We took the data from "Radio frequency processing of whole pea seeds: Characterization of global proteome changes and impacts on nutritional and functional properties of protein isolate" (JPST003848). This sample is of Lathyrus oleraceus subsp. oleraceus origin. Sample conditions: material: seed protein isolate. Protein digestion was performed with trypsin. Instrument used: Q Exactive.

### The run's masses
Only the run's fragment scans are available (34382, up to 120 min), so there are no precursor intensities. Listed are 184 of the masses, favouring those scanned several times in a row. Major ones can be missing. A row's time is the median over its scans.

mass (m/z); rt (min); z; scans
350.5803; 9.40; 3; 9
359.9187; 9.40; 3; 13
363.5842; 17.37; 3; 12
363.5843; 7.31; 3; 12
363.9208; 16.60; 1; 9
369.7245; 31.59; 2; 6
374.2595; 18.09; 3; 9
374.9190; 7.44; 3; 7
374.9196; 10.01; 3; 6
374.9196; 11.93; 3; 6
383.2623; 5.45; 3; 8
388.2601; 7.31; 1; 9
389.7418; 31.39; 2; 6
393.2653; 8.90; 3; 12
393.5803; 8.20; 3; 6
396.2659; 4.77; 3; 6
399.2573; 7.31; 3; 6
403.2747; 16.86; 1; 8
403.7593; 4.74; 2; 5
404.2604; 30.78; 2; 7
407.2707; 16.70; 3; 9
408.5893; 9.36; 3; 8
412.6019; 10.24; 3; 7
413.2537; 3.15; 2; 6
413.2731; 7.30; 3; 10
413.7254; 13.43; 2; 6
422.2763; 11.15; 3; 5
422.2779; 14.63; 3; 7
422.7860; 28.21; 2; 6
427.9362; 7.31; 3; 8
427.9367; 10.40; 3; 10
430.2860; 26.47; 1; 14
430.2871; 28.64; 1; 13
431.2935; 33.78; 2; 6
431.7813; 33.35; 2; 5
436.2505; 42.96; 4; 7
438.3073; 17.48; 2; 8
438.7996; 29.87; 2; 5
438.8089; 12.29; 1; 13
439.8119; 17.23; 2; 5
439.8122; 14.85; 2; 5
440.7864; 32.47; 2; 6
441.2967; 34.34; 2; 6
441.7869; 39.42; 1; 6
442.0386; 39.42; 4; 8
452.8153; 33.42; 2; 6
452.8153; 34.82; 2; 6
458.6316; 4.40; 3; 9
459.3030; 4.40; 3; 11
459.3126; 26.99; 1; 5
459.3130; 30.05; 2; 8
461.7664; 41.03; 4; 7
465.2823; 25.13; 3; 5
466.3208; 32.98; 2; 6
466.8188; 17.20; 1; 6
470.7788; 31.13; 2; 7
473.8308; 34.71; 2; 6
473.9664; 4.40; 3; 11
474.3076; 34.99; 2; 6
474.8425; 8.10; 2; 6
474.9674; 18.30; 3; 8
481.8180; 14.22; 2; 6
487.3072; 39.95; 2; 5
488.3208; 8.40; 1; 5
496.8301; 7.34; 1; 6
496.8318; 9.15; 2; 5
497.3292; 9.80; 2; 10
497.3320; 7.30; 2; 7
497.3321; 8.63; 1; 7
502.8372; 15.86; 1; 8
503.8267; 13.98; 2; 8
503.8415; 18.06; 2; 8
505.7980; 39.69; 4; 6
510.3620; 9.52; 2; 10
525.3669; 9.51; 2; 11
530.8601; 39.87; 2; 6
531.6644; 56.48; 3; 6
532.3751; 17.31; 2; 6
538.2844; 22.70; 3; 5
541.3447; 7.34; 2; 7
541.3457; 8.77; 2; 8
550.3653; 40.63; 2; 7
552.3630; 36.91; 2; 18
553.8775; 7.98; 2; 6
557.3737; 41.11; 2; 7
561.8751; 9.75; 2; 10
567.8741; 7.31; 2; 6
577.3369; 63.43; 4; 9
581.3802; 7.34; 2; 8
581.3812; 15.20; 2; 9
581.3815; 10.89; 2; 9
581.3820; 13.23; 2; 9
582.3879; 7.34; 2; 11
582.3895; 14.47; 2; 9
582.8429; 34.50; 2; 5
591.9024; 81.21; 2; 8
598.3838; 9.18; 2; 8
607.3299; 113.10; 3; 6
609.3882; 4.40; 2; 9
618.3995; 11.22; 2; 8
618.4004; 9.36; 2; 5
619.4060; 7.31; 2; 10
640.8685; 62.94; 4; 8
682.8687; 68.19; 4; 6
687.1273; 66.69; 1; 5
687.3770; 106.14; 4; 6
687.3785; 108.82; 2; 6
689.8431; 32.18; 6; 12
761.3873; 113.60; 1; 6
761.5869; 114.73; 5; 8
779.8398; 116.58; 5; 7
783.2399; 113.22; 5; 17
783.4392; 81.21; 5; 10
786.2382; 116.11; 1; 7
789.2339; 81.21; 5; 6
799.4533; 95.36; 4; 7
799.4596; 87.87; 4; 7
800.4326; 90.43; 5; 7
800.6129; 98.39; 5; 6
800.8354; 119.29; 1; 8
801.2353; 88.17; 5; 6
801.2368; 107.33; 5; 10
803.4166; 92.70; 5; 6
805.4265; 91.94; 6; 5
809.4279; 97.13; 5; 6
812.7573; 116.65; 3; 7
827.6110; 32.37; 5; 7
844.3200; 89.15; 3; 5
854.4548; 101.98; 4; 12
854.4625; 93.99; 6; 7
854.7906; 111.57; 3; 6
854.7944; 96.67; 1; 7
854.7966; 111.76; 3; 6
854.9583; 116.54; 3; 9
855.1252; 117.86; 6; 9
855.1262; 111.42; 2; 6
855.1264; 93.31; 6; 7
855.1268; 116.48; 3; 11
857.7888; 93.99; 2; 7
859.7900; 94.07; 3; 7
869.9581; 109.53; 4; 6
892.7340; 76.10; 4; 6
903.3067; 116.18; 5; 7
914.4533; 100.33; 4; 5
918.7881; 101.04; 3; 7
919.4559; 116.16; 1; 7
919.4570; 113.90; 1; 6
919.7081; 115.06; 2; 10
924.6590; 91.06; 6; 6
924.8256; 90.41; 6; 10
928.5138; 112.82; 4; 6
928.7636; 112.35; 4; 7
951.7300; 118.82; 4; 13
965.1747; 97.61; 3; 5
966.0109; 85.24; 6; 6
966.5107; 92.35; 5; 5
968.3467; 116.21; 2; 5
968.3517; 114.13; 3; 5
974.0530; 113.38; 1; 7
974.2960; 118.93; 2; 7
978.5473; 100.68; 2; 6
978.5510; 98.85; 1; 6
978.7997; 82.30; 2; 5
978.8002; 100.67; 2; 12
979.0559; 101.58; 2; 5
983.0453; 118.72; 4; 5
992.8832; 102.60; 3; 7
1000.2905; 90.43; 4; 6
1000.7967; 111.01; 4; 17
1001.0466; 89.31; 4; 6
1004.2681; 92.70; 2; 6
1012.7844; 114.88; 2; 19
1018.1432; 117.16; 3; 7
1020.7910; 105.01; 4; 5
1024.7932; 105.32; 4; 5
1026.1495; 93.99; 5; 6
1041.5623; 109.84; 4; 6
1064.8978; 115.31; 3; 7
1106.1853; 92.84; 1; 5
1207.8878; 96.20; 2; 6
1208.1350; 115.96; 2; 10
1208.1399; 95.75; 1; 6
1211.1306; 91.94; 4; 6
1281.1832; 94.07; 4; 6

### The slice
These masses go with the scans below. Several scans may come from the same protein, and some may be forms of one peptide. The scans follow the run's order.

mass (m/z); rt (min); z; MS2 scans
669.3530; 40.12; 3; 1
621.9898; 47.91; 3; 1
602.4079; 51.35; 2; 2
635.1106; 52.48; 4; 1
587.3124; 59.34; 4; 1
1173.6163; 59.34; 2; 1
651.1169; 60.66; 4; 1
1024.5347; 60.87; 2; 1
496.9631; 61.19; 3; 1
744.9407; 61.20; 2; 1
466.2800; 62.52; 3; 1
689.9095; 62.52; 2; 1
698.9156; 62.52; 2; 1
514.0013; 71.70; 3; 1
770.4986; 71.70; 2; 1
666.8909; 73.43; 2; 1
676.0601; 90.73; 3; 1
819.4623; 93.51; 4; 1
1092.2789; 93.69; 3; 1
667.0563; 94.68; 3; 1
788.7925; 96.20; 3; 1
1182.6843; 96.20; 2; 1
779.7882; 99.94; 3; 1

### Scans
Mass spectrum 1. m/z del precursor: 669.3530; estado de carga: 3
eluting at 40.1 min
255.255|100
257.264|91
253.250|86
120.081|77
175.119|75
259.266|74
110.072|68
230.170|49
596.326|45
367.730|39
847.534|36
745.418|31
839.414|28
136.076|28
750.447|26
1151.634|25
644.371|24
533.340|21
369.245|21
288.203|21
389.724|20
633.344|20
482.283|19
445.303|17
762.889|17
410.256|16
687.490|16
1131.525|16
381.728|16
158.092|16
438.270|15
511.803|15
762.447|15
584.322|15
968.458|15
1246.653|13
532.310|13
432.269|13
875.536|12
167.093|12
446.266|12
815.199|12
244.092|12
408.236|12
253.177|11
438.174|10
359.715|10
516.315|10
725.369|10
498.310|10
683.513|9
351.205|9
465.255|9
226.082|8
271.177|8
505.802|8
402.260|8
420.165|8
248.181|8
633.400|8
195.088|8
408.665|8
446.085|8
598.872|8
Hits:
#1 (+229.16)-RFQTLYENENGHIR [very high]
Peak annotations: 110.07 is imm(H); 120.08 is imm(F); 136.08 is imm(Y); 158.09 is y1-NH3; 167.09 is int(GH-CO); 175.12 is y1; 195.09 is int(GH); 226.08 is int(EN-H2O); 230.17 is tag ion; 244.09 is int(EN); 271.18 is y2-NH3; 288.20 is y2; 381.73 is b4++; 408.24 is y3-NH3; 438.17 is int(ENGH); 438.27 is b5++; 465.26 is y4-NH3; 482.28 is y4; 516.32 is b2-NH3; 533.34 is b2; 584.32 is b7++; 596.33 is y5; 633.40 is a3; 644.37 is b3-NH3; 725.37 is y6; 745.42 is b4-NH3; 762.45 is b4; 762.89 is b10++; 839.41 is y7; 847.53 is a5; 875.54 is b5; 968.46 is y8; 1131.53 is y9

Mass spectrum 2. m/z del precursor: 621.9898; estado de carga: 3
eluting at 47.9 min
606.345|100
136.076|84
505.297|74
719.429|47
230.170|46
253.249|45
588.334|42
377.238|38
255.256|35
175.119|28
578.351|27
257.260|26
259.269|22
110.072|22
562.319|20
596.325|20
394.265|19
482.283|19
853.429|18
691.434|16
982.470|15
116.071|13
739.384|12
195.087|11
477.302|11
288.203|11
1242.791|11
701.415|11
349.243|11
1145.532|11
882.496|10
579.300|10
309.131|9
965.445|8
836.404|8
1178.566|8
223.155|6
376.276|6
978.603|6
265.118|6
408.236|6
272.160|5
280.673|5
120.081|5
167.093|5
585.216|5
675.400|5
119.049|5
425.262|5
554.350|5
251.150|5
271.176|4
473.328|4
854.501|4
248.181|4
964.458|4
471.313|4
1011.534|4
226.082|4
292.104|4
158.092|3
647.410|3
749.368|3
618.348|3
Compared with scan 1, the neutral mass is about 142.09 Da lighter. The peaks in common include that scan's y1, y2, y4 and y5.
Hits:
#1 (+229.16)-FQTLYENE(+14.02)NGHIR [high]
Peak annotations: 110.07 is imm(H); 120.08 is imm(F); 136.08 is imm(Y); 158.09 is y1-NH3; 167.09 is int(GH-CO); 175.12 is y1; 195.09 is int(GH); 223.16 is int(HI-CO); 230.17 is tag ion; 251.15 is int(HI); 271.18 is y2-NH3; 288.20 is y2; 309.13 is int(NGH); 349.24 is a1; 377.24 is b1; 408.24 is y3-NH3; 425.26 is y3; 477.30 is a2; 482.28 is y4; 505.30 is b2; 578.35 is a3; 579.30 is y5-NH3; 588.33 is b3-H2O; 596.33 is y5; 606.35 is b3; 691.43 is a4; 701.42 is b4-H2O; 719.43 is b4; 739.38 is y6; 836.40 is y7-NH3; 853.43 is y7; 854.50 is a5; 882.50 is b5; 964.46 is y8-H2O; 965.45 is y8-NH3; 982.47 is y8; 1011.53 is b6; 1145.53 is y9

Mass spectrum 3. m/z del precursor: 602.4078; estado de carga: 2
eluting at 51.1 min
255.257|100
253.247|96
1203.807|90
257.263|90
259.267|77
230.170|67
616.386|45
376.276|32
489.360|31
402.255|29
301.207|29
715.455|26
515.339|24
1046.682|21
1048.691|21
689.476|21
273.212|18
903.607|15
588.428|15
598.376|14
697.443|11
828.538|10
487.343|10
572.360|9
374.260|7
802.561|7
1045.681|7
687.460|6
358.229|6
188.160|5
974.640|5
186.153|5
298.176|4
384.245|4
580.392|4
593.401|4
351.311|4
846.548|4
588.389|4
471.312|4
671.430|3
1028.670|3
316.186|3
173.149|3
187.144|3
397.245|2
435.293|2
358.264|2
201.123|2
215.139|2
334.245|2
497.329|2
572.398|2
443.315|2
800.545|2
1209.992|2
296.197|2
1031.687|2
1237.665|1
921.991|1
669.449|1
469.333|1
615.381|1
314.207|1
Hits:
#1 (+229.16)-ATLTVLK(+229.16) [very high]
Peak annotations: 230.17 is tag ion; 273.21 is a1; 296.20 is int(LTV-H2O); 298.18 is int(TLT-H2O); 301.21 is b1; 314.21 is int(LTV); 316.19 is int(TLT); 358.26 is y1-H2O; 374.26 is a2; 376.28 is y1; 384.25 is b2-H2O; 402.26 is b2; 487.34 is a3; 489.36 is y2; 497.33 is b3-H2O; 515.34 is b3; 588.39 is a4; 588.43 is y3; 593.40 is p-H2O++; 598.38 is b4-H2O; 616.39 is b4; 687.46 is a5; 689.48 is y4; 697.44 is b5-H2O; 715.46 is b5; 800.55 is a6; 802.56 is y5; 828.54 is b6; 903.61 is y6; 1203.81 is p

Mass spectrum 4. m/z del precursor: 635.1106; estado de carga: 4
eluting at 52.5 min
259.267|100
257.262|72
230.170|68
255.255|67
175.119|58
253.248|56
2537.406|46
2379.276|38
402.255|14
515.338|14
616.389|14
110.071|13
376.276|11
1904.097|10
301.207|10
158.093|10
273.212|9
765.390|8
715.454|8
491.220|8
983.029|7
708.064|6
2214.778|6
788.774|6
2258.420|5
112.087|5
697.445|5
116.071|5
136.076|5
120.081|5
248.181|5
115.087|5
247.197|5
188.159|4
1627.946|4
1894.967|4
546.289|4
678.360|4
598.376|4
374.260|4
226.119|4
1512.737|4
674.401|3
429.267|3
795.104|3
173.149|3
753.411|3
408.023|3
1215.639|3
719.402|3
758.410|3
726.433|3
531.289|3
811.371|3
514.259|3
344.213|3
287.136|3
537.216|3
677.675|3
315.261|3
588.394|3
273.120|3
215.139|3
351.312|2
Hits:
#1 (+229.16)-ATLTVLK(+229.16)SNDRNSFNLER selected as M+1 [low]
#2 (+229.16)-ATLTVLK(+229.16)SNDRN(+0.98)SFNLER [very low]
#3 (+229.16)-ATLTVLK(+229.16)SN(+0.98)DRNSFNLER [very low]
A deamidated peptide is hard to tell from a heavier isotope of the unmodified one.
Peak annotations, taking the likeliest candidate: 112.09 is imm(R-NH3); 120.08 is imm(F); 158.09 is y1-NH3; 175.12 is y1; 230.17 is tag ion; 273.21 is a1; 287.14 is y2-NH3; 301.21 is b1; 374.26 is a2; 402.26 is b2; 514.26 is y4-NH3; 515.34 is b3; 531.29 is y4; 588.39 is a4; 598.38 is b4-H2O; 616.39 is b4; 678.36 is y5; 697.45 is b5-H2O; 715.45 is b5; 765.39 is y6

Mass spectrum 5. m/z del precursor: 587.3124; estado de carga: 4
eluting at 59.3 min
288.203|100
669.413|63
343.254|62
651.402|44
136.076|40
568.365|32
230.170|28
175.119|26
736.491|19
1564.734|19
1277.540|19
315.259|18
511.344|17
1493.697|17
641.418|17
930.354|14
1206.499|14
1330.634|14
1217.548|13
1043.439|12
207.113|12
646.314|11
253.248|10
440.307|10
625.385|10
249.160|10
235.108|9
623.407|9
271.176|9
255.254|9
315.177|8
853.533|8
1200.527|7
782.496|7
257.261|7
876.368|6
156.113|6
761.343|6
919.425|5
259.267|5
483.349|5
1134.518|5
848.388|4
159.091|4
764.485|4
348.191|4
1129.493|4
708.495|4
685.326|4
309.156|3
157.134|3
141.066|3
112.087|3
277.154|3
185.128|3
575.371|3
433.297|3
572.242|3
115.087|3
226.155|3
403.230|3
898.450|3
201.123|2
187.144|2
Hits:
#1 (+229.16)-LPAGTIAYLANRDDNEDLR [very high]
Peak annotations: 112.09 is imm(R-NH3); 136.08 is imm(Y); 157.13 is int(IA-CO); 175.12 is y1; 185.13 is int(IA); 207.11 is int(AY-CO); 230.17 is tag ion; 235.11 is int(AY); 249.16 is int(YL-CO); 271.18 is y2-NH3; 277.15 is int(YL); 288.20 is y2; 315.26 is a1; 343.25 is b1; 348.19 is int(IAY); 403.23 is y3; 440.31 is b2; 483.35 is a3; 511.34 is b3; 568.37 is b4; 641.42 is a5; 646.31 is y5; 651.40 is b5-H2O; 669.41 is b5; 761.34 is y6; 764.49 is b6-H2O; 782.50 is b6; 853.53 is b7; 876.37 is y7; 1129.49 is y9-NH3; 1200.53 is y10-NH3; 1217.55 is y10; 1330.63 is y11; 1493.70 is y12; 1564.73 is y13

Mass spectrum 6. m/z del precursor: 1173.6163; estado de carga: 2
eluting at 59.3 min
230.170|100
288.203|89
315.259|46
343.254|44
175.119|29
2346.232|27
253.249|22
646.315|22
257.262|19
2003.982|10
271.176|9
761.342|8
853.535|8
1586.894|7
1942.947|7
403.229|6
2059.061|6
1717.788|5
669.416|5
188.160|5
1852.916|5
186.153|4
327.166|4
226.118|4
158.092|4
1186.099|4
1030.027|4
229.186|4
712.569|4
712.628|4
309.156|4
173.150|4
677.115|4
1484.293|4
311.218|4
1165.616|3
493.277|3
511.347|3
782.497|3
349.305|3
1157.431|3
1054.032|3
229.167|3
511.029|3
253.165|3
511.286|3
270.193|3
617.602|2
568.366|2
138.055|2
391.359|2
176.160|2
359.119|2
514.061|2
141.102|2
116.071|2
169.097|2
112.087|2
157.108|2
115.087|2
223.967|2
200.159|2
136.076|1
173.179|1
Same neutral mass as scan 5, in a different charge state and at about the same time. Recurring here: scan 5's b5, b6, b7, y1, y2, y3, y5 and y6.
Hits:
#1 (+229.16)-LPAGTIAYLANRDDNEDLR [very high]
Peak annotations: 112.09 is imm(R-NH3); 136.08 is imm(Y); 141.10 is int(PA-CO); 157.11 is y1-H2O; 158.09 is y1-NH3; 169.10 is int(PA); 175.12 is y1; 226.12 is int(PAG); 230.17 is tag ion; 270.19 is y2-H2O; 271.18 is y2-NH3; 288.20 is y2; 315.26 is a1; 327.17 is int(PAGT); 343.25 is b1; 359.12 is int(DNE); 403.23 is y3; 511.29 is int(PAGTIA); 511.35 is b3; 568.37 is b4; 646.32 is y5; 669.42 is b5; 761.34 is y6; 782.50 is b6; 853.54 is b7; 1030.03 is b17++; 2003.98 is y18; 2346.23 is p

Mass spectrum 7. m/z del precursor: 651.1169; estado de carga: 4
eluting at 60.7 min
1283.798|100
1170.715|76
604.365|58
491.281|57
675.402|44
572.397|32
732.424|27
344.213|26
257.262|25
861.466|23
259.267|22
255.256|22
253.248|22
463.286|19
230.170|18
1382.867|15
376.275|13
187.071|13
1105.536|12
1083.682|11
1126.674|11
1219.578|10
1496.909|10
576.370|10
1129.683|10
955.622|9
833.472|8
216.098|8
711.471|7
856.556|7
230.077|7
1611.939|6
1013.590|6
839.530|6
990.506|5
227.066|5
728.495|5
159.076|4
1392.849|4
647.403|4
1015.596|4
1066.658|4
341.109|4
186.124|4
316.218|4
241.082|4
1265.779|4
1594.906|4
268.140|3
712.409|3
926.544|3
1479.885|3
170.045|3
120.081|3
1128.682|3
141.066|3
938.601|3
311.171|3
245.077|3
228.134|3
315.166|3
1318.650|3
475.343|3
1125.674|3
Hits:
#1 (+229.16)-NFLAGEEDNVISQVQRPVK(+229.16) [very high]
Peak annotations: 120.08 is imm(F); 159.08 is int(GE-CO); 187.07 is int(GE); 216.10 is int(SQ); 227.07 is int(ED-H2O); 228.13 is int(QV); 230.08 is int(DN); 230.17 is tag ion; 245.08 is int(ED); 315.17 is int(SQV); 316.22 is a1; 344.21 is b1; 376.28 is y1; 463.29 is a2; 475.34 is y2; 491.28 is b2; 572.40 is y3; 576.37 is a3; 604.37 is b3; 647.40 is a4; 675.40 is b4; 711.47 is y4-NH3; 728.50 is y4; 732.42 is b5; 833.47 is a6; 839.53 is y5-NH3; 856.56 is y5; 861.47 is b6; 938.60 is y6-NH3; 955.62 is y6; 990.51 is b7; 1066.66 is y7-NH3; 1083.68 is y7; 1105.54 is b8; 1170.72 is y8; 1219.58 is b9; 1265.78 is y9-H2O; 1283.80 is y9; 1318.65 is b10; 1382.87 is y10; 1479.89 is y11-NH3; 1496.91 is y11; 1594.91 is y12-NH3; 1611.94 is y12

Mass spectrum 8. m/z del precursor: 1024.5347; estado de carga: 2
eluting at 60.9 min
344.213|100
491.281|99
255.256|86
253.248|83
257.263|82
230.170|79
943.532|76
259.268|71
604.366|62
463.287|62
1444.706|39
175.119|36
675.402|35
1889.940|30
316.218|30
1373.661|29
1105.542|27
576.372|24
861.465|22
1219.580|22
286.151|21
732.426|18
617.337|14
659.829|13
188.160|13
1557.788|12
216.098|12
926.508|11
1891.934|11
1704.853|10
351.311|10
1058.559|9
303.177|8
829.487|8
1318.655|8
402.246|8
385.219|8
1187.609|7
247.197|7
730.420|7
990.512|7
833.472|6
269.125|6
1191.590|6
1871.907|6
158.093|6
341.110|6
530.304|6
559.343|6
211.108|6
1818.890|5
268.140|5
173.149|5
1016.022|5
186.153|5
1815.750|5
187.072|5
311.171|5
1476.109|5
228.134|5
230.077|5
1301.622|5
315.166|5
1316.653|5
Compared with scan 7, this peptide measures about 553.38 Da lighter. Recurring here: that scan's b3, b4, b5, b6, b7, b8, b9 and b10. Moved by the same mass: that scan's y5 to 303.18 (y2 here), y6 to 402.25 (y3 here), y7 to 530.30 (y4 here), y8 to 617.34 (y5 here), y9 to 730.42 (y6 here).
Hits:
#1 (+229.16)-NFLAGEEDNVISQVQR [very high]
Peak annotations: 158.09 is y1-NH3; 175.12 is y1; 187.07 is int(GE); 216.10 is int(SQ); 228.13 is int(QV); 230.08 is int(DN); 230.17 is tag ion; 286.15 is y2-NH3; 303.18 is y2; 315.17 is int(SQV); 316.22 is a1; 344.21 is b1; 385.22 is y3-NH3; 402.25 is y3; 463.29 is a2; 491.28 is b2; 530.30 is y4; 576.37 is a3; 604.37 is b3; 617.34 is y5; 675.40 is b4; 730.42 is y6; 732.43 is b5; 829.49 is y7; 833.47 is a6; 861.47 is b6; 926.51 is y8-NH3; 943.53 is y8; 990.51 is b7; 1016.02 is p-NH3++; 1058.56 is y9; 1105.54 is b8; 1187.61 is y10; 1191.59 is a9; 1219.58 is b9; 1301.62 is b10-NH3; 1316.65 is y11; 1318.66 is b10; 1373.66 is y12; 1444.71 is y13; 1557.79 is y14; 1704.85 is y15

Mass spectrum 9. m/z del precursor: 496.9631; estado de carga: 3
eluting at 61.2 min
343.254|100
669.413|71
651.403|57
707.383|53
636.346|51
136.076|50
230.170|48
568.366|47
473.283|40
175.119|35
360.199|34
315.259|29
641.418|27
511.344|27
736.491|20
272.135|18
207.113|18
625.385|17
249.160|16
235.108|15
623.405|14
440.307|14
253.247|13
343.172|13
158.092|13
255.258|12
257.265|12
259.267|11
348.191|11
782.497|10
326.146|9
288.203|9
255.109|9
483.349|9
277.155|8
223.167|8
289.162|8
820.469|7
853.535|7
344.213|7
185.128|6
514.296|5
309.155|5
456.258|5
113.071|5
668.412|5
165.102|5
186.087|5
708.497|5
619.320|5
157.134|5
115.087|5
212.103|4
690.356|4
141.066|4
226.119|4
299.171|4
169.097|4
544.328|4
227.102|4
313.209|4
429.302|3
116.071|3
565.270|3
Against scan 6, this peptide measures about 857.35 Da lighter. Shared peaks include scan 6's b1, b3, b4, b5, b6, b7 and y1.
Hits:
#1 (+229.16)-LPAGTIAYLANR [very high]
Peak annotations: 136.08 is imm(Y); 157.13 is int(IA-CO); 158.09 is y1-NH3; 169.10 is int(PA); 175.12 is y1; 185.13 is int(IA); 186.09 is int(AN); 207.11 is int(AY-CO); 226.12 is int(PAG); 230.17 is tag ion; 235.11 is int(AY); 249.16 is int(YL-CO); 272.14 is y2-NH3; 277.16 is int(YL); 289.16 is y2; 299.17 is int(LAN); 315.26 is a1; 343.17 is y3-NH3; 343.25 is b1; 348.19 is int(IAY); 360.20 is y3; 440.31 is b2; 456.26 is y4-NH3; 473.28 is y4; 483.35 is a3; 511.34 is b3; 568.37 is b4; 619.32 is y5-NH3; 636.35 is y5; 641.42 is a5; 651.40 is b5-H2O; 669.41 is b5; 690.36 is y6-NH3; 707.38 is y6; 782.50 is b6; 820.47 is y7; 853.54 is b7

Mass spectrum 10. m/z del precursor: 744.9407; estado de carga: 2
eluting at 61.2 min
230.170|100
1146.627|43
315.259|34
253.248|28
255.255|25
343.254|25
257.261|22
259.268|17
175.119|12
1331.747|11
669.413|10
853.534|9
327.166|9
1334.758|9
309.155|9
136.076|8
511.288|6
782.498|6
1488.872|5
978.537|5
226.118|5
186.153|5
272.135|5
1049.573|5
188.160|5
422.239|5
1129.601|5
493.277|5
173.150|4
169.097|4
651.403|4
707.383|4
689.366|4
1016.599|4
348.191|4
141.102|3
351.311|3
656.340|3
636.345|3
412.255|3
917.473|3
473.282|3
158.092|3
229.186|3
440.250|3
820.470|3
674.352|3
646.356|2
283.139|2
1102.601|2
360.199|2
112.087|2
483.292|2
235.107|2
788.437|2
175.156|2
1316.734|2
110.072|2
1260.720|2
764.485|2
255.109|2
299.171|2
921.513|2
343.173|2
The same neutral mass as scan 9, in a different charge state and at about the same time. The peaks in common include that scan's b6, b7, y1, y3, y4, y5, y6 and y7.
Hits:
#1 (+229.16)-LPAGTIAYLANR [very high]
Peak annotations: 112.09 is imm(R-NH3); 136.08 is imm(Y); 158.09 is y1-NH3; 175.12 is y1; 226.12 is int(PAG); 230.17 is tag ion; 272.14 is y2-NH3; 299.17 is int(LAN); 315.26 is a1; 327.17 is int(PAGT); 343.17 is y3-NH3; 343.25 is b1; 348.19 is int(IAY); 360.20 is y3; 440.25 is int(PAGTI); 473.28 is y4; 511.29 is int(PAGTIA); 636.35 is y5; 651.40 is b5-H2O; 669.41 is b5; 707.38 is y6; 764.49 is b6-H2O; 782.50 is b6; 820.47 is y7; 853.53 is b7; 921.51 is y8; 978.54 is y9; 1016.60 is b8; 1049.57 is y10; 1129.60 is y11-NH3; 1146.63 is y11; 1488.87 is p

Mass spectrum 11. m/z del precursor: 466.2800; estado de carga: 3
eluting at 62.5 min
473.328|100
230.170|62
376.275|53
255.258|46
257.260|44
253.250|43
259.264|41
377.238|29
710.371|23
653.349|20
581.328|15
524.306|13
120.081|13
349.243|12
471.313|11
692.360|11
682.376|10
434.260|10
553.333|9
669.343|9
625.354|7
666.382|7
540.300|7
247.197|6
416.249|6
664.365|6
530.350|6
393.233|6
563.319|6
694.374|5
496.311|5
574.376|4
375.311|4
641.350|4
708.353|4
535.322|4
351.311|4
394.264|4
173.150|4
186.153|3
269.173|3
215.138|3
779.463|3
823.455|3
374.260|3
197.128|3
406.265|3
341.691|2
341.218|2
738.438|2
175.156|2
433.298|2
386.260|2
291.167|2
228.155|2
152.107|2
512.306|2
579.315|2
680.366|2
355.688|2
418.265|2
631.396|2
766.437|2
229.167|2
Hits:
#1 (+229.16)-FFEITPGK(+229.16) [very high]
Peak annotations: 120.08 is imm(F); 230.17 is tag ion; 349.24 is a1; 376.28 is y1; 377.24 is b1; 433.30 is y2; 496.31 is a2; 524.31 is b2; 530.35 is y3; 625.35 is a3; 631.40 is y4; 653.35 is b3; 738.44 is a4; 766.44 is b4

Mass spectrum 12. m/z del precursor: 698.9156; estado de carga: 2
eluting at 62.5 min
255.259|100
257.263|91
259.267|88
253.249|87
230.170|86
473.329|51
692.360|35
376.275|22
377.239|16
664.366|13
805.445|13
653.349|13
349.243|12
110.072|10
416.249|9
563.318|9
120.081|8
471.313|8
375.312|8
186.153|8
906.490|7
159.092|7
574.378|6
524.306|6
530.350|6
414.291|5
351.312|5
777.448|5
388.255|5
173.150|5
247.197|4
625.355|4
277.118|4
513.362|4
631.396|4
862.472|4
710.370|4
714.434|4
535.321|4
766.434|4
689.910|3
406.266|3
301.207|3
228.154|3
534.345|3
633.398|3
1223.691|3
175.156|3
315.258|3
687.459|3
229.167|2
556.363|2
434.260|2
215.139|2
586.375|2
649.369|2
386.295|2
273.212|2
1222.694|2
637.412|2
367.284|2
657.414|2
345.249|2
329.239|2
Hits:
#1 (+229.16)-FFEITGPK(+229.16) [low]
#2 (+229.16)-FFEITPGK(+229.16) [very low]
These differ by one swap of neighbours.
Peak annotations, taking the likeliest candidate: 120.08 is imm(F); 230.17 is tag ion; 349.24 is a1; 376.28 is y1; 377.24 is b1; 473.33 is y2; 524.31 is b2; 530.35 is y3; 625.36 is a3; 631.40 is y4; 653.35 is b3; 689.91 is p-H2O++; 766.43 is b4; 906.49 is b6-H2O

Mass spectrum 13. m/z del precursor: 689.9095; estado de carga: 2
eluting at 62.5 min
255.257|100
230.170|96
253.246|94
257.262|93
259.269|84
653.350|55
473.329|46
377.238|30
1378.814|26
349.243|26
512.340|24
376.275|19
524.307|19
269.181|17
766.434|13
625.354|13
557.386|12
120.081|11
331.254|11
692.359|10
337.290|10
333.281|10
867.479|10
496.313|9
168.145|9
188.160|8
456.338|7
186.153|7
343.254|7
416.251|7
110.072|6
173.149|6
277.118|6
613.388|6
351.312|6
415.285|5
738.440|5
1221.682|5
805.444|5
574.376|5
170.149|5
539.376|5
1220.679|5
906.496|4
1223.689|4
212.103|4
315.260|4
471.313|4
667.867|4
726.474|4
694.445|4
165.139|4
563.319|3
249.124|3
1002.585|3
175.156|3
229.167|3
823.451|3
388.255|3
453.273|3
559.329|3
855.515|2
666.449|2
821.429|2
Hits: unidentified

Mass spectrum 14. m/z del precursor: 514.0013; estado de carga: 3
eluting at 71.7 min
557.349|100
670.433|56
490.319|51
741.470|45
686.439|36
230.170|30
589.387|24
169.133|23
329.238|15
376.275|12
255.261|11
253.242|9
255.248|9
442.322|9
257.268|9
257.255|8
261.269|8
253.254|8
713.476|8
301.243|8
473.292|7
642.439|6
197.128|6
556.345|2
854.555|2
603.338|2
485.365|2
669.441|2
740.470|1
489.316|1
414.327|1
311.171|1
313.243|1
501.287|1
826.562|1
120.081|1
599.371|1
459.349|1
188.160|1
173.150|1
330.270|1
Hits:
#1 (+229.16)-VLDLAIPVNK(+229.16) [very high]
Peak annotations: 169.13 is int(PV-CO); 197.13 is int(PV); 230.17 is tag ion; 301.24 is a1; 311.17 is int(PVN); 329.24 is b1; 376.28 is y1; 414.33 is a2; 442.32 is b2; 473.29 is y2-NH3; 490.32 is y2; 557.35 is b3; 589.39 is y3; 642.44 is a4; 670.43 is b4; 686.44 is y4; 713.48 is a5; 741.47 is b5; 826.56 is a6; 854.56 is b6

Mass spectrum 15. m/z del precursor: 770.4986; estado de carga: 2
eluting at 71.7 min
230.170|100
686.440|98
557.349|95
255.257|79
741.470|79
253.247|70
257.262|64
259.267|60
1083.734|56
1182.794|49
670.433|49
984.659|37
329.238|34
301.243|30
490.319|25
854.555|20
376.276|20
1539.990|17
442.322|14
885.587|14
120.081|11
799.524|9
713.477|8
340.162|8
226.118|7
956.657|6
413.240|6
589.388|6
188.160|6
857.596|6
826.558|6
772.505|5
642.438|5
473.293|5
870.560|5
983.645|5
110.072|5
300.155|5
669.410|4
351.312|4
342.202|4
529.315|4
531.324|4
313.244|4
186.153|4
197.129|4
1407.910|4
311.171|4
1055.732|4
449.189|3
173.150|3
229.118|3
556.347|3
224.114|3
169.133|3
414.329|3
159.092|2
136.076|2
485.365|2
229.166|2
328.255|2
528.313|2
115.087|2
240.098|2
Same neutral mass as scan 14, at another charge and at about the same time. Recurring here: scan 14's b3, b4, b5, b6, y1, y2, y3 and y4.
Hits:
#1 (+229.16)-VLDLAIPVNK(+229.16) [very high]
Peak annotations: 169.13 is int(PV-CO); 197.13 is int(PV); 229.12 is int(LD); 230.17 is tag ion; 300.16 is int(DLA); 301.24 is a1; 311.17 is int(PVN); 329.24 is b1; 342.20 is int(LDL); 376.28 is y1; 413.24 is int(LDLA); 414.33 is a2; 442.32 is b2; 473.29 is y2-NH3; 490.32 is y2; 557.35 is b3; 589.39 is y3; 642.44 is a4; 669.41 is y4-NH3; 670.43 is b4; 686.44 is y4; 713.48 is a5; 741.47 is b5; 799.52 is y5; 826.56 is a6; 854.56 is b6; 870.56 is y6; 983.65 is y7; 1539.99 is p

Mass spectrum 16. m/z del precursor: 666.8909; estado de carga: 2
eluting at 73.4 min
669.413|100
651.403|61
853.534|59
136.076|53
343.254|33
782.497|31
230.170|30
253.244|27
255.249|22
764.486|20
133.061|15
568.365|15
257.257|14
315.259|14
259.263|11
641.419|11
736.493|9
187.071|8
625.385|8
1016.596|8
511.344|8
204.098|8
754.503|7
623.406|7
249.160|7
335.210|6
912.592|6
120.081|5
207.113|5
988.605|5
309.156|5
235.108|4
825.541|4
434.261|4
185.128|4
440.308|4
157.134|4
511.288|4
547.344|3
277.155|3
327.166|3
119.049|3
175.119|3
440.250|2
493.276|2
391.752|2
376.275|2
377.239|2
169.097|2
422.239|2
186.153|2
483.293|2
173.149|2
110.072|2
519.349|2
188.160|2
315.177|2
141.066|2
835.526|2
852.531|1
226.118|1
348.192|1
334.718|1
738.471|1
Against scan 10, the neutral mass is about 156.10 Da lighter. Recurring here: that scan's b1, b5, b6, b7 and b8. Shifted by that mass: that scan's y3 to 204.10 (y2 here).
Hits:
#1 (+229.16)-LPAGTIAYLAN [very high]
Peak annotations: 133.06 is y1; 136.08 is imm(Y); 157.13 is int(IA-CO); 169.10 is int(PA); 185.13 is int(IA); 187.07 is y2-NH3; 204.10 is y2; 207.11 is int(AY-CO); 226.12 is int(PAG); 230.17 is tag ion; 235.11 is int(AY); 249.16 is int(YL-CO); 277.16 is int(YL); 315.26 is a1; 327.17 is int(PAGT); 343.25 is b1; 348.19 is int(IAY); 440.25 is int(PAGTI); 440.31 is b2; 511.29 is int(PAGTIA); 511.34 is b3; 568.37 is b4; 641.42 is a5; 651.40 is b5-H2O; 669.41 is b5; 754.50 is a6; 764.49 is b6-H2O; 782.50 is b6; 825.54 is a7; 835.53 is b7-H2O; 853.53 is b7; 988.61 is a8; 1016.60 is b8

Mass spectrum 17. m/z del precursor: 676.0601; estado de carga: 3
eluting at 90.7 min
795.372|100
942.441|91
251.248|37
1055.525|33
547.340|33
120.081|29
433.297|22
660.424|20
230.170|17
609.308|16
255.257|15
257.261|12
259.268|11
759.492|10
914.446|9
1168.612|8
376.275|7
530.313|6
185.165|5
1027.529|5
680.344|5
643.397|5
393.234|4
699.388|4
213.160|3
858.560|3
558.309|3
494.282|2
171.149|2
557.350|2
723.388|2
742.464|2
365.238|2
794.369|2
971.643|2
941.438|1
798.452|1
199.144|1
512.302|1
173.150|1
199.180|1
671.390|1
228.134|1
Hits:
#1 (+229.16)-YTDADFILVVLNGK(+229.16) [very high]
Peak annotations: 120.08 is imm(F); 171.15 is int(VV-CO); 185.17 is int(LV-CO); 199.14 is int(VV); 213.16 is int(LV); 228.13 is int(LN); 230.17 is tag ion; 365.24 is a1; 376.28 is y1; 393.23 is b1; 433.30 is y2; 494.28 is b2; 530.31 is y3-NH3; 547.34 is y3; 609.31 is b3; 643.40 is y4-NH3; 660.42 is y4; 680.34 is b4; 742.46 is y5-NH3; 759.49 is y5; 795.37 is b5; 858.56 is y6; 914.45 is a6; 942.44 is b6; 971.64 is y7; 1027.53 is a7; 1055.53 is b7; 1168.61 is b8

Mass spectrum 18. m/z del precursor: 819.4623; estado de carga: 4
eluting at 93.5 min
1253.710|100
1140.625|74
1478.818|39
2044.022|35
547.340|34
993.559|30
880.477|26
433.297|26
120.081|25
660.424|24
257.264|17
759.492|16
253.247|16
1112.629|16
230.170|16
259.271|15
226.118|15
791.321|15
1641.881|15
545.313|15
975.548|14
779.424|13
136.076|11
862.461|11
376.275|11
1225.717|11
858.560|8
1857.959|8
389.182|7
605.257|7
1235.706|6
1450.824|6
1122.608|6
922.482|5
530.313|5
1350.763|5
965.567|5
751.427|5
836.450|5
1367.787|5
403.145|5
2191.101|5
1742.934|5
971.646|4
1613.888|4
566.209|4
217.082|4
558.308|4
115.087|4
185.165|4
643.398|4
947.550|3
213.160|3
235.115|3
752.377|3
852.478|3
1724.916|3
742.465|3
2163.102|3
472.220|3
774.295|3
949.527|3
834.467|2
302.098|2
Against scan 17, this peptide measures about 1248.66 Da heavier. The peaks in common include that scan's y1, y2, y3, y4, y5, y6 and y7. Shifted by that mass: scan 17's b1 to 1641.88 (b11 here), b2 to 1742.93 (b12 here), b3 to 1857.96 (b13 here), b5 to 2044.02 (b15 here), b6 to 2191.10 (b16 here).
Hits:
#1 (+229.16)-SK(+100.02)PHTLFLPQYTDADFILVVLNGK(+229.16) [high]
Peak annotations: 120.08 is imm(F); 136.08 is imm(Y); 185.17 is int(LV-CO); 213.16 is int(LV); 217.08 is int(TD); 226.12 is int(PQ); 230.17 is tag ion; 302.10 is int(DAD); 376.28 is y1; 389.18 is int(PQY); 403.15 is int(TDAD); 433.30 is y2; 530.31 is y3-NH3; 545.31 is b2; 547.34 is y3; 605.26 is int(PQYTD); 643.40 is y4-NH3; 660.42 is y4; 742.47 is y5-NH3; 751.43 is a4; 759.49 is y5; 779.42 is b4; 852.48 is a5; 858.56 is y6; 862.46 is b5-H2O; 880.48 is b5; 965.57 is a6; 971.65 is y7; 975.55 is b6-H2O; 993.56 is b6; 1112.63 is a7; 1122.61 is b7-H2O; 1140.63 is b7; 1225.72 is a8; 1235.71 is b8-H2O; 1253.71 is b8; 1350.76 is b9; 1450.82 is a10; 1478.82 is b10; 1613.89 is a11; 1641.88 is b11; 1724.92 is b12-H2O; 1742.93 is b12; 1857.96 is b13; 2044.02 is b15; 2163.10 is a16; 2191.10 is b16

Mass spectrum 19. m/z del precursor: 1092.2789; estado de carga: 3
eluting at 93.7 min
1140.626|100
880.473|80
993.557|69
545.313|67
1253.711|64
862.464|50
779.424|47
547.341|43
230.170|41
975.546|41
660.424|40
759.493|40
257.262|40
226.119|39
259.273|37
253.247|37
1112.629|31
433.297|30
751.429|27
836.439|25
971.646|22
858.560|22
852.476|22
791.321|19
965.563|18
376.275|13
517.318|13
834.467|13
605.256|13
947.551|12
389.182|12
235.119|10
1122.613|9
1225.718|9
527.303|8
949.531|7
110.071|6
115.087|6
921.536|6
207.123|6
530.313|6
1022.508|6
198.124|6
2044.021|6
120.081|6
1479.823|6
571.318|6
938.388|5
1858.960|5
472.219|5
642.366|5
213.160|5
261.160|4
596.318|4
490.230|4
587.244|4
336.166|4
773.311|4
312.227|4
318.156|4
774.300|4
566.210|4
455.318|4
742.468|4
Same neutral mass as scan 18, at another charge and at about the same time. The peaks in common include scan 18's b15, y1, y2, y3, y4, y5, y6 and y7.
Hits:
#1 (+229.16)-SK(+100.02)PHTLFLPQYTDADFILVVLNGK(+229.16) [high]
Peak annotations: 110.07 is imm(H); 120.08 is imm(F); 198.12 is int(PQ-CO); 207.12 is int(PH-CO); 213.16 is int(LV); 226.12 is int(PQ); 230.17 is tag ion; 235.12 is int(PH); 261.16 is int(LF); 312.23 is int(LVV); 318.16 is int(PHT-H2O); 336.17 is int(PHT); 376.28 is y1; 389.18 is int(PQY); 433.30 is y2; 490.23 is int(PQYT); 517.32 is a2; 527.30 is b2-H2O; 530.31 is y3-NH3; 545.31 is b2; 547.34 is y3; 596.32 is int(PHTLF); 605.26 is int(PQYTD); 642.37 is b3; 660.42 is y4; 742.47 is y5-NH3; 751.43 is a4; 759.49 is y5; 779.42 is b4; 852.48 is a5; 858.56 is y6; 862.46 is b5-H2O; 880.47 is b5; 965.56 is a6; 971.65 is y7; 975.55 is b6-H2O; 993.56 is b6; 1022.51 is b15++; 1112.63 is a7; 1122.61 is b7-H2O; 1140.63 is b7; 1225.72 is a8; 1253.71 is b8; 1479.82 is y23++; 2044.02 is b15

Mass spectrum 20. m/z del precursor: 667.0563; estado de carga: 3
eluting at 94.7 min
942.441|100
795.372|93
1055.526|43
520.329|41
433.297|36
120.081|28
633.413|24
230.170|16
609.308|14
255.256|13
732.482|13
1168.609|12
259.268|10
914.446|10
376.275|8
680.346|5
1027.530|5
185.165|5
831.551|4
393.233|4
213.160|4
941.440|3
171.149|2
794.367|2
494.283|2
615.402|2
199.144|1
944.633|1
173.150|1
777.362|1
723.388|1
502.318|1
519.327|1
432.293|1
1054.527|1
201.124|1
Hits:
#1 (+229.16)-YTDADFILVVLSGK(+229.16) [very high]
Peak annotations: 120.08 is imm(F); 171.15 is int(VV-CO); 185.17 is int(LV-CO); 199.14 is int(VV); 201.12 is int(LS); 213.16 is int(LV); 230.17 is tag ion; 376.28 is y1; 393.23 is b1; 433.30 is y2; 494.28 is b2; 502.32 is y3-H2O; 520.33 is y3; 609.31 is b3; 615.40 is y4-H2O; 633.41 is y4; 680.35 is b4; 732.48 is y5; 777.36 is b5-H2O; 795.37 is b5; 831.55 is y6; 914.45 is a6; 942.44 is b6; 944.63 is y7; 1027.53 is a7; 1055.53 is b7; 1168.61 is b8

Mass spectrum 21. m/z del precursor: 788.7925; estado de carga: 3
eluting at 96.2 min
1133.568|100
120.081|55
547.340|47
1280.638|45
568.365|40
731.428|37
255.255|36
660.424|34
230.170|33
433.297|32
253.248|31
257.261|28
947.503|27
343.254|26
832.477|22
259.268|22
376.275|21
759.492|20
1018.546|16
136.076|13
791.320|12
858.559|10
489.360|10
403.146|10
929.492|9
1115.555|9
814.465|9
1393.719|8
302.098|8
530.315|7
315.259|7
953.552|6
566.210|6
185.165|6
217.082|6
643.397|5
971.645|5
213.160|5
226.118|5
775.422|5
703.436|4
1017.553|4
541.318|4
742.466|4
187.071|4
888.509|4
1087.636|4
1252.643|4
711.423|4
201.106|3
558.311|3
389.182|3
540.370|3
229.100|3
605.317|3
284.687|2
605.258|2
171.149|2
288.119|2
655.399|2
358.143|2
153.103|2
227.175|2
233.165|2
Relative to scan 17, this peptide measures about 338.20 Da heavier. The peaks in common include scan 17's y1, y2, y3, y4, y5, y6 and y7. Shifted by that mass: that scan's b1 to 731.43 (b4 here), b2 to 832.48 (b5 here), b3 to 947.50 (b6 here), b4 to 1018.55 (b7 here), b5 to 1133.57 (b8 here).
Hits:
#1 (+229.16)-LPQYTDADFILVVLNGK(+229.16) [very high]
Peak annotations: 120.08 is imm(F); 136.08 is imm(Y); 185.17 is int(LV-CO); 187.07 is int(DA); 213.16 is int(LV); 217.08 is int(TD); 226.12 is int(PQ); 227.18 is int(IL); 230.17 is tag ion; 288.12 is int(TDA); 302.10 is int(DAD); 315.26 is a1; 343.25 is b1; 376.28 is y1; 389.18 is int(PQY); 403.15 is int(TDAD); 433.30 is y2; 530.32 is y3-NH3; 540.37 is a3; 547.34 is y3; 568.37 is b3; 605.26 is int(PQYTD); 643.40 is y4-NH3; 660.42 is y4; 703.44 is a4; 731.43 is b4; 742.47 is y5-NH3; 759.49 is y5; 814.47 is b5-H2O; 832.48 is b5; 858.56 is y6; 929.49 is b6-H2O; 947.50 is b6; 971.65 is y7; 1018.55 is b7; 1115.56 is b8-H2O; 1133.57 is b8; 1252.64 is a9; 1280.64 is b9; 1393.72 is b10

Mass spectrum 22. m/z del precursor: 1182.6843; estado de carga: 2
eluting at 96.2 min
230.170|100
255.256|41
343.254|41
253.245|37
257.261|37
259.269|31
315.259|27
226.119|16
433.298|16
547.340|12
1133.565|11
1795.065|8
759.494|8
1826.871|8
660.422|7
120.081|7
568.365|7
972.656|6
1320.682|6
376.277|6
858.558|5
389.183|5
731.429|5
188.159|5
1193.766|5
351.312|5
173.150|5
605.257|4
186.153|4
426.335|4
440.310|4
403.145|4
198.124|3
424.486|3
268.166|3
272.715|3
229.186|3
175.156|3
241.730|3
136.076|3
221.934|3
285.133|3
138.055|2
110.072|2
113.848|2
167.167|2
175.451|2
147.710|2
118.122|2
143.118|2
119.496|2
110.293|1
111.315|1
The same neutral mass as scan 21, in a different charge state and at about the same time. The peaks in common include scan 21's b4, b8, y1, y2, y3, y4, y5 and y6.
Hits:
#1 (+229.16)-LPQYTDADFILVVLNGK(+229.16) [very high]
Peak annotations: 120.08 is imm(F); 136.08 is imm(Y); 230.17 is tag ion; 315.26 is a1; 343.25 is b1; 376.28 is y1; 389.18 is int(PQY); 403.15 is int(TDAD); 433.30 is y2; 440.31 is b2; 547.34 is y3; 568.37 is b3; 605.26 is int(PQYTD); 660.42 is y4; 731.43 is b4; 759.49 is y5; 858.56 is y6; 1133.57 is b8

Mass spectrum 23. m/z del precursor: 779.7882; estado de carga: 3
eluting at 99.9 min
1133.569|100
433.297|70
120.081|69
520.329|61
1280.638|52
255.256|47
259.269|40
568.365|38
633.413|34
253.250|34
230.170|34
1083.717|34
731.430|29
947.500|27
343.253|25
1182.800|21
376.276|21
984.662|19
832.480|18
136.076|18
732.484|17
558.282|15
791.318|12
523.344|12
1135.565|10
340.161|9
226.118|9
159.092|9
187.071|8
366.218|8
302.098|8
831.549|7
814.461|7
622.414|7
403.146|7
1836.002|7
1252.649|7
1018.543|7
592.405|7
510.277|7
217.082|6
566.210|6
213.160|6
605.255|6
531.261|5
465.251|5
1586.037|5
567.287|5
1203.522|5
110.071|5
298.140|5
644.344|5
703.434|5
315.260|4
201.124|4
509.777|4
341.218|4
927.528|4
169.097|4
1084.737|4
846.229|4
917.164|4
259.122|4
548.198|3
Relative to scan 20, this peptide measures about 338.20 Da heavier. Shared peaks include that scan's y1, y2, y3, y4, y5 and y6. Shifted by that mass: that scan's b1 to 731.43 (b4 here), b2 to 832.48 (b5 here), b3 to 947.50 (b6 here), b4 to 1018.54 (b7 here), b5 to 1133.57 (b8 here).
Hits:
#1 (+229.16)-LPQYTDADFILVVLSGK(+229.16) [very high]
Peak annotations: 120.08 is imm(F); 136.08 is imm(Y); 187.07 is int(DA); 201.12 is int(LS); 213.16 is int(LV); 217.08 is int(TD); 226.12 is int(PQ); 230.17 is tag ion; 302.10 is int(DAD); 315.26 is a1; 343.25 is b1; 376.28 is y1; 403.15 is int(TDAD); 433.30 is y2; 520.33 is y3; 568.37 is b3; 605.26 is int(PQYTD); 633.41 is y4; 703.43 is a4; 731.43 is b4; 732.48 is y5; 814.46 is b5-H2O; 831.55 is y6; 832.48 is b5; 947.50 is b6; 1018.54 is b7; 1133.57 is b8; 1252.65 is a9; 1280.64 is b9

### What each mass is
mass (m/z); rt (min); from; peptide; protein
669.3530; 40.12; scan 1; (+229.16)-RFQTLYENENGHIR; a variant or close relative of vc-2
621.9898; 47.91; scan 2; (+229.16)-FQTLYENE(+14.02)NGHIR; a variant or close relative of vc-2
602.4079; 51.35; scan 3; (+229.16)-ATLTVLK(+229.16); vc-2
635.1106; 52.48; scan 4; (+229.16)-ATLTVLK(+229.16)SNDRNSFNLER selected as M+1 (uncertain); vc-2
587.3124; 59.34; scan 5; (+229.16)-LPAGTIAYLANRDDNEDLR; vc-2
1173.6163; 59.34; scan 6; (+229.16)-LPAGTIAYLANRDDNEDLR; vc-2
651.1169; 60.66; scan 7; (+229.16)-NFLAGEEDNVISQVQRPVK(+229.16); a variant or close relative of vc-2
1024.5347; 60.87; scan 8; (+229.16)-NFLAGEEDNVISQVQR; a variant or close relative of vc-2
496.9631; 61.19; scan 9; (+229.16)-LPAGTIAYLANR; vc-2
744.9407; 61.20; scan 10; (+229.16)-LPAGTIAYLANR; vc-2
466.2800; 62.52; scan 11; (+229.16)-FFEITPGK(+229.16); a variant or close relative of vc-2
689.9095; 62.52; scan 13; unknown; -
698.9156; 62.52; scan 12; (+229.16)-FFEITGPK(+229.16) (only a guess); -
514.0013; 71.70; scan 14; (+229.16)-VLDLAIPVNK(+229.16); vc-2
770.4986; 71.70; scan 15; (+229.16)-VLDLAIPVNK(+229.16); vc-2
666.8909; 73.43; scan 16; (+229.16)-LPAGTIAYLAN; vc-2
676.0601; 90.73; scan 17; (+229.16)-YTDADFILVVLNGK(+229.16); a variant or close relative of vc-2
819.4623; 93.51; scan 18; (+229.16)-SK(+100.02)PHTLFLPQYTDADFILVVLNGK(+229.16); a variant or close relative of vc-2
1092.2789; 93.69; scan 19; (+229.16)-SK(+100.02)PHTLFLPQYTDADFILVVLNGK(+229.16); a variant or close relative of vc-2
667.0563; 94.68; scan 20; (+229.16)-YTDADFILVVLSGK(+229.16); vc-2
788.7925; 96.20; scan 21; (+229.16)-LPQYTDADFILVVLNGK(+229.16); a variant or close relative of vc-2
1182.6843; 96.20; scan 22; (+229.16)-LPQYTDADFILVVLNGK(+229.16); a variant or close relative of vc-2
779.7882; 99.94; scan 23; (+229.16)-LPQYTDADFILVVLSGK(+229.16); vc-2

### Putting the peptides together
- Scans 1, 2, 3, 4, 5, 6, 7, 8, 9, 10, 11, 14, 15, 16, 17, 18, 19, 20, 21, 22 and 23: 16 peptides of Vicilin 47k (vc-2, D3VNE0) or of its close relatives.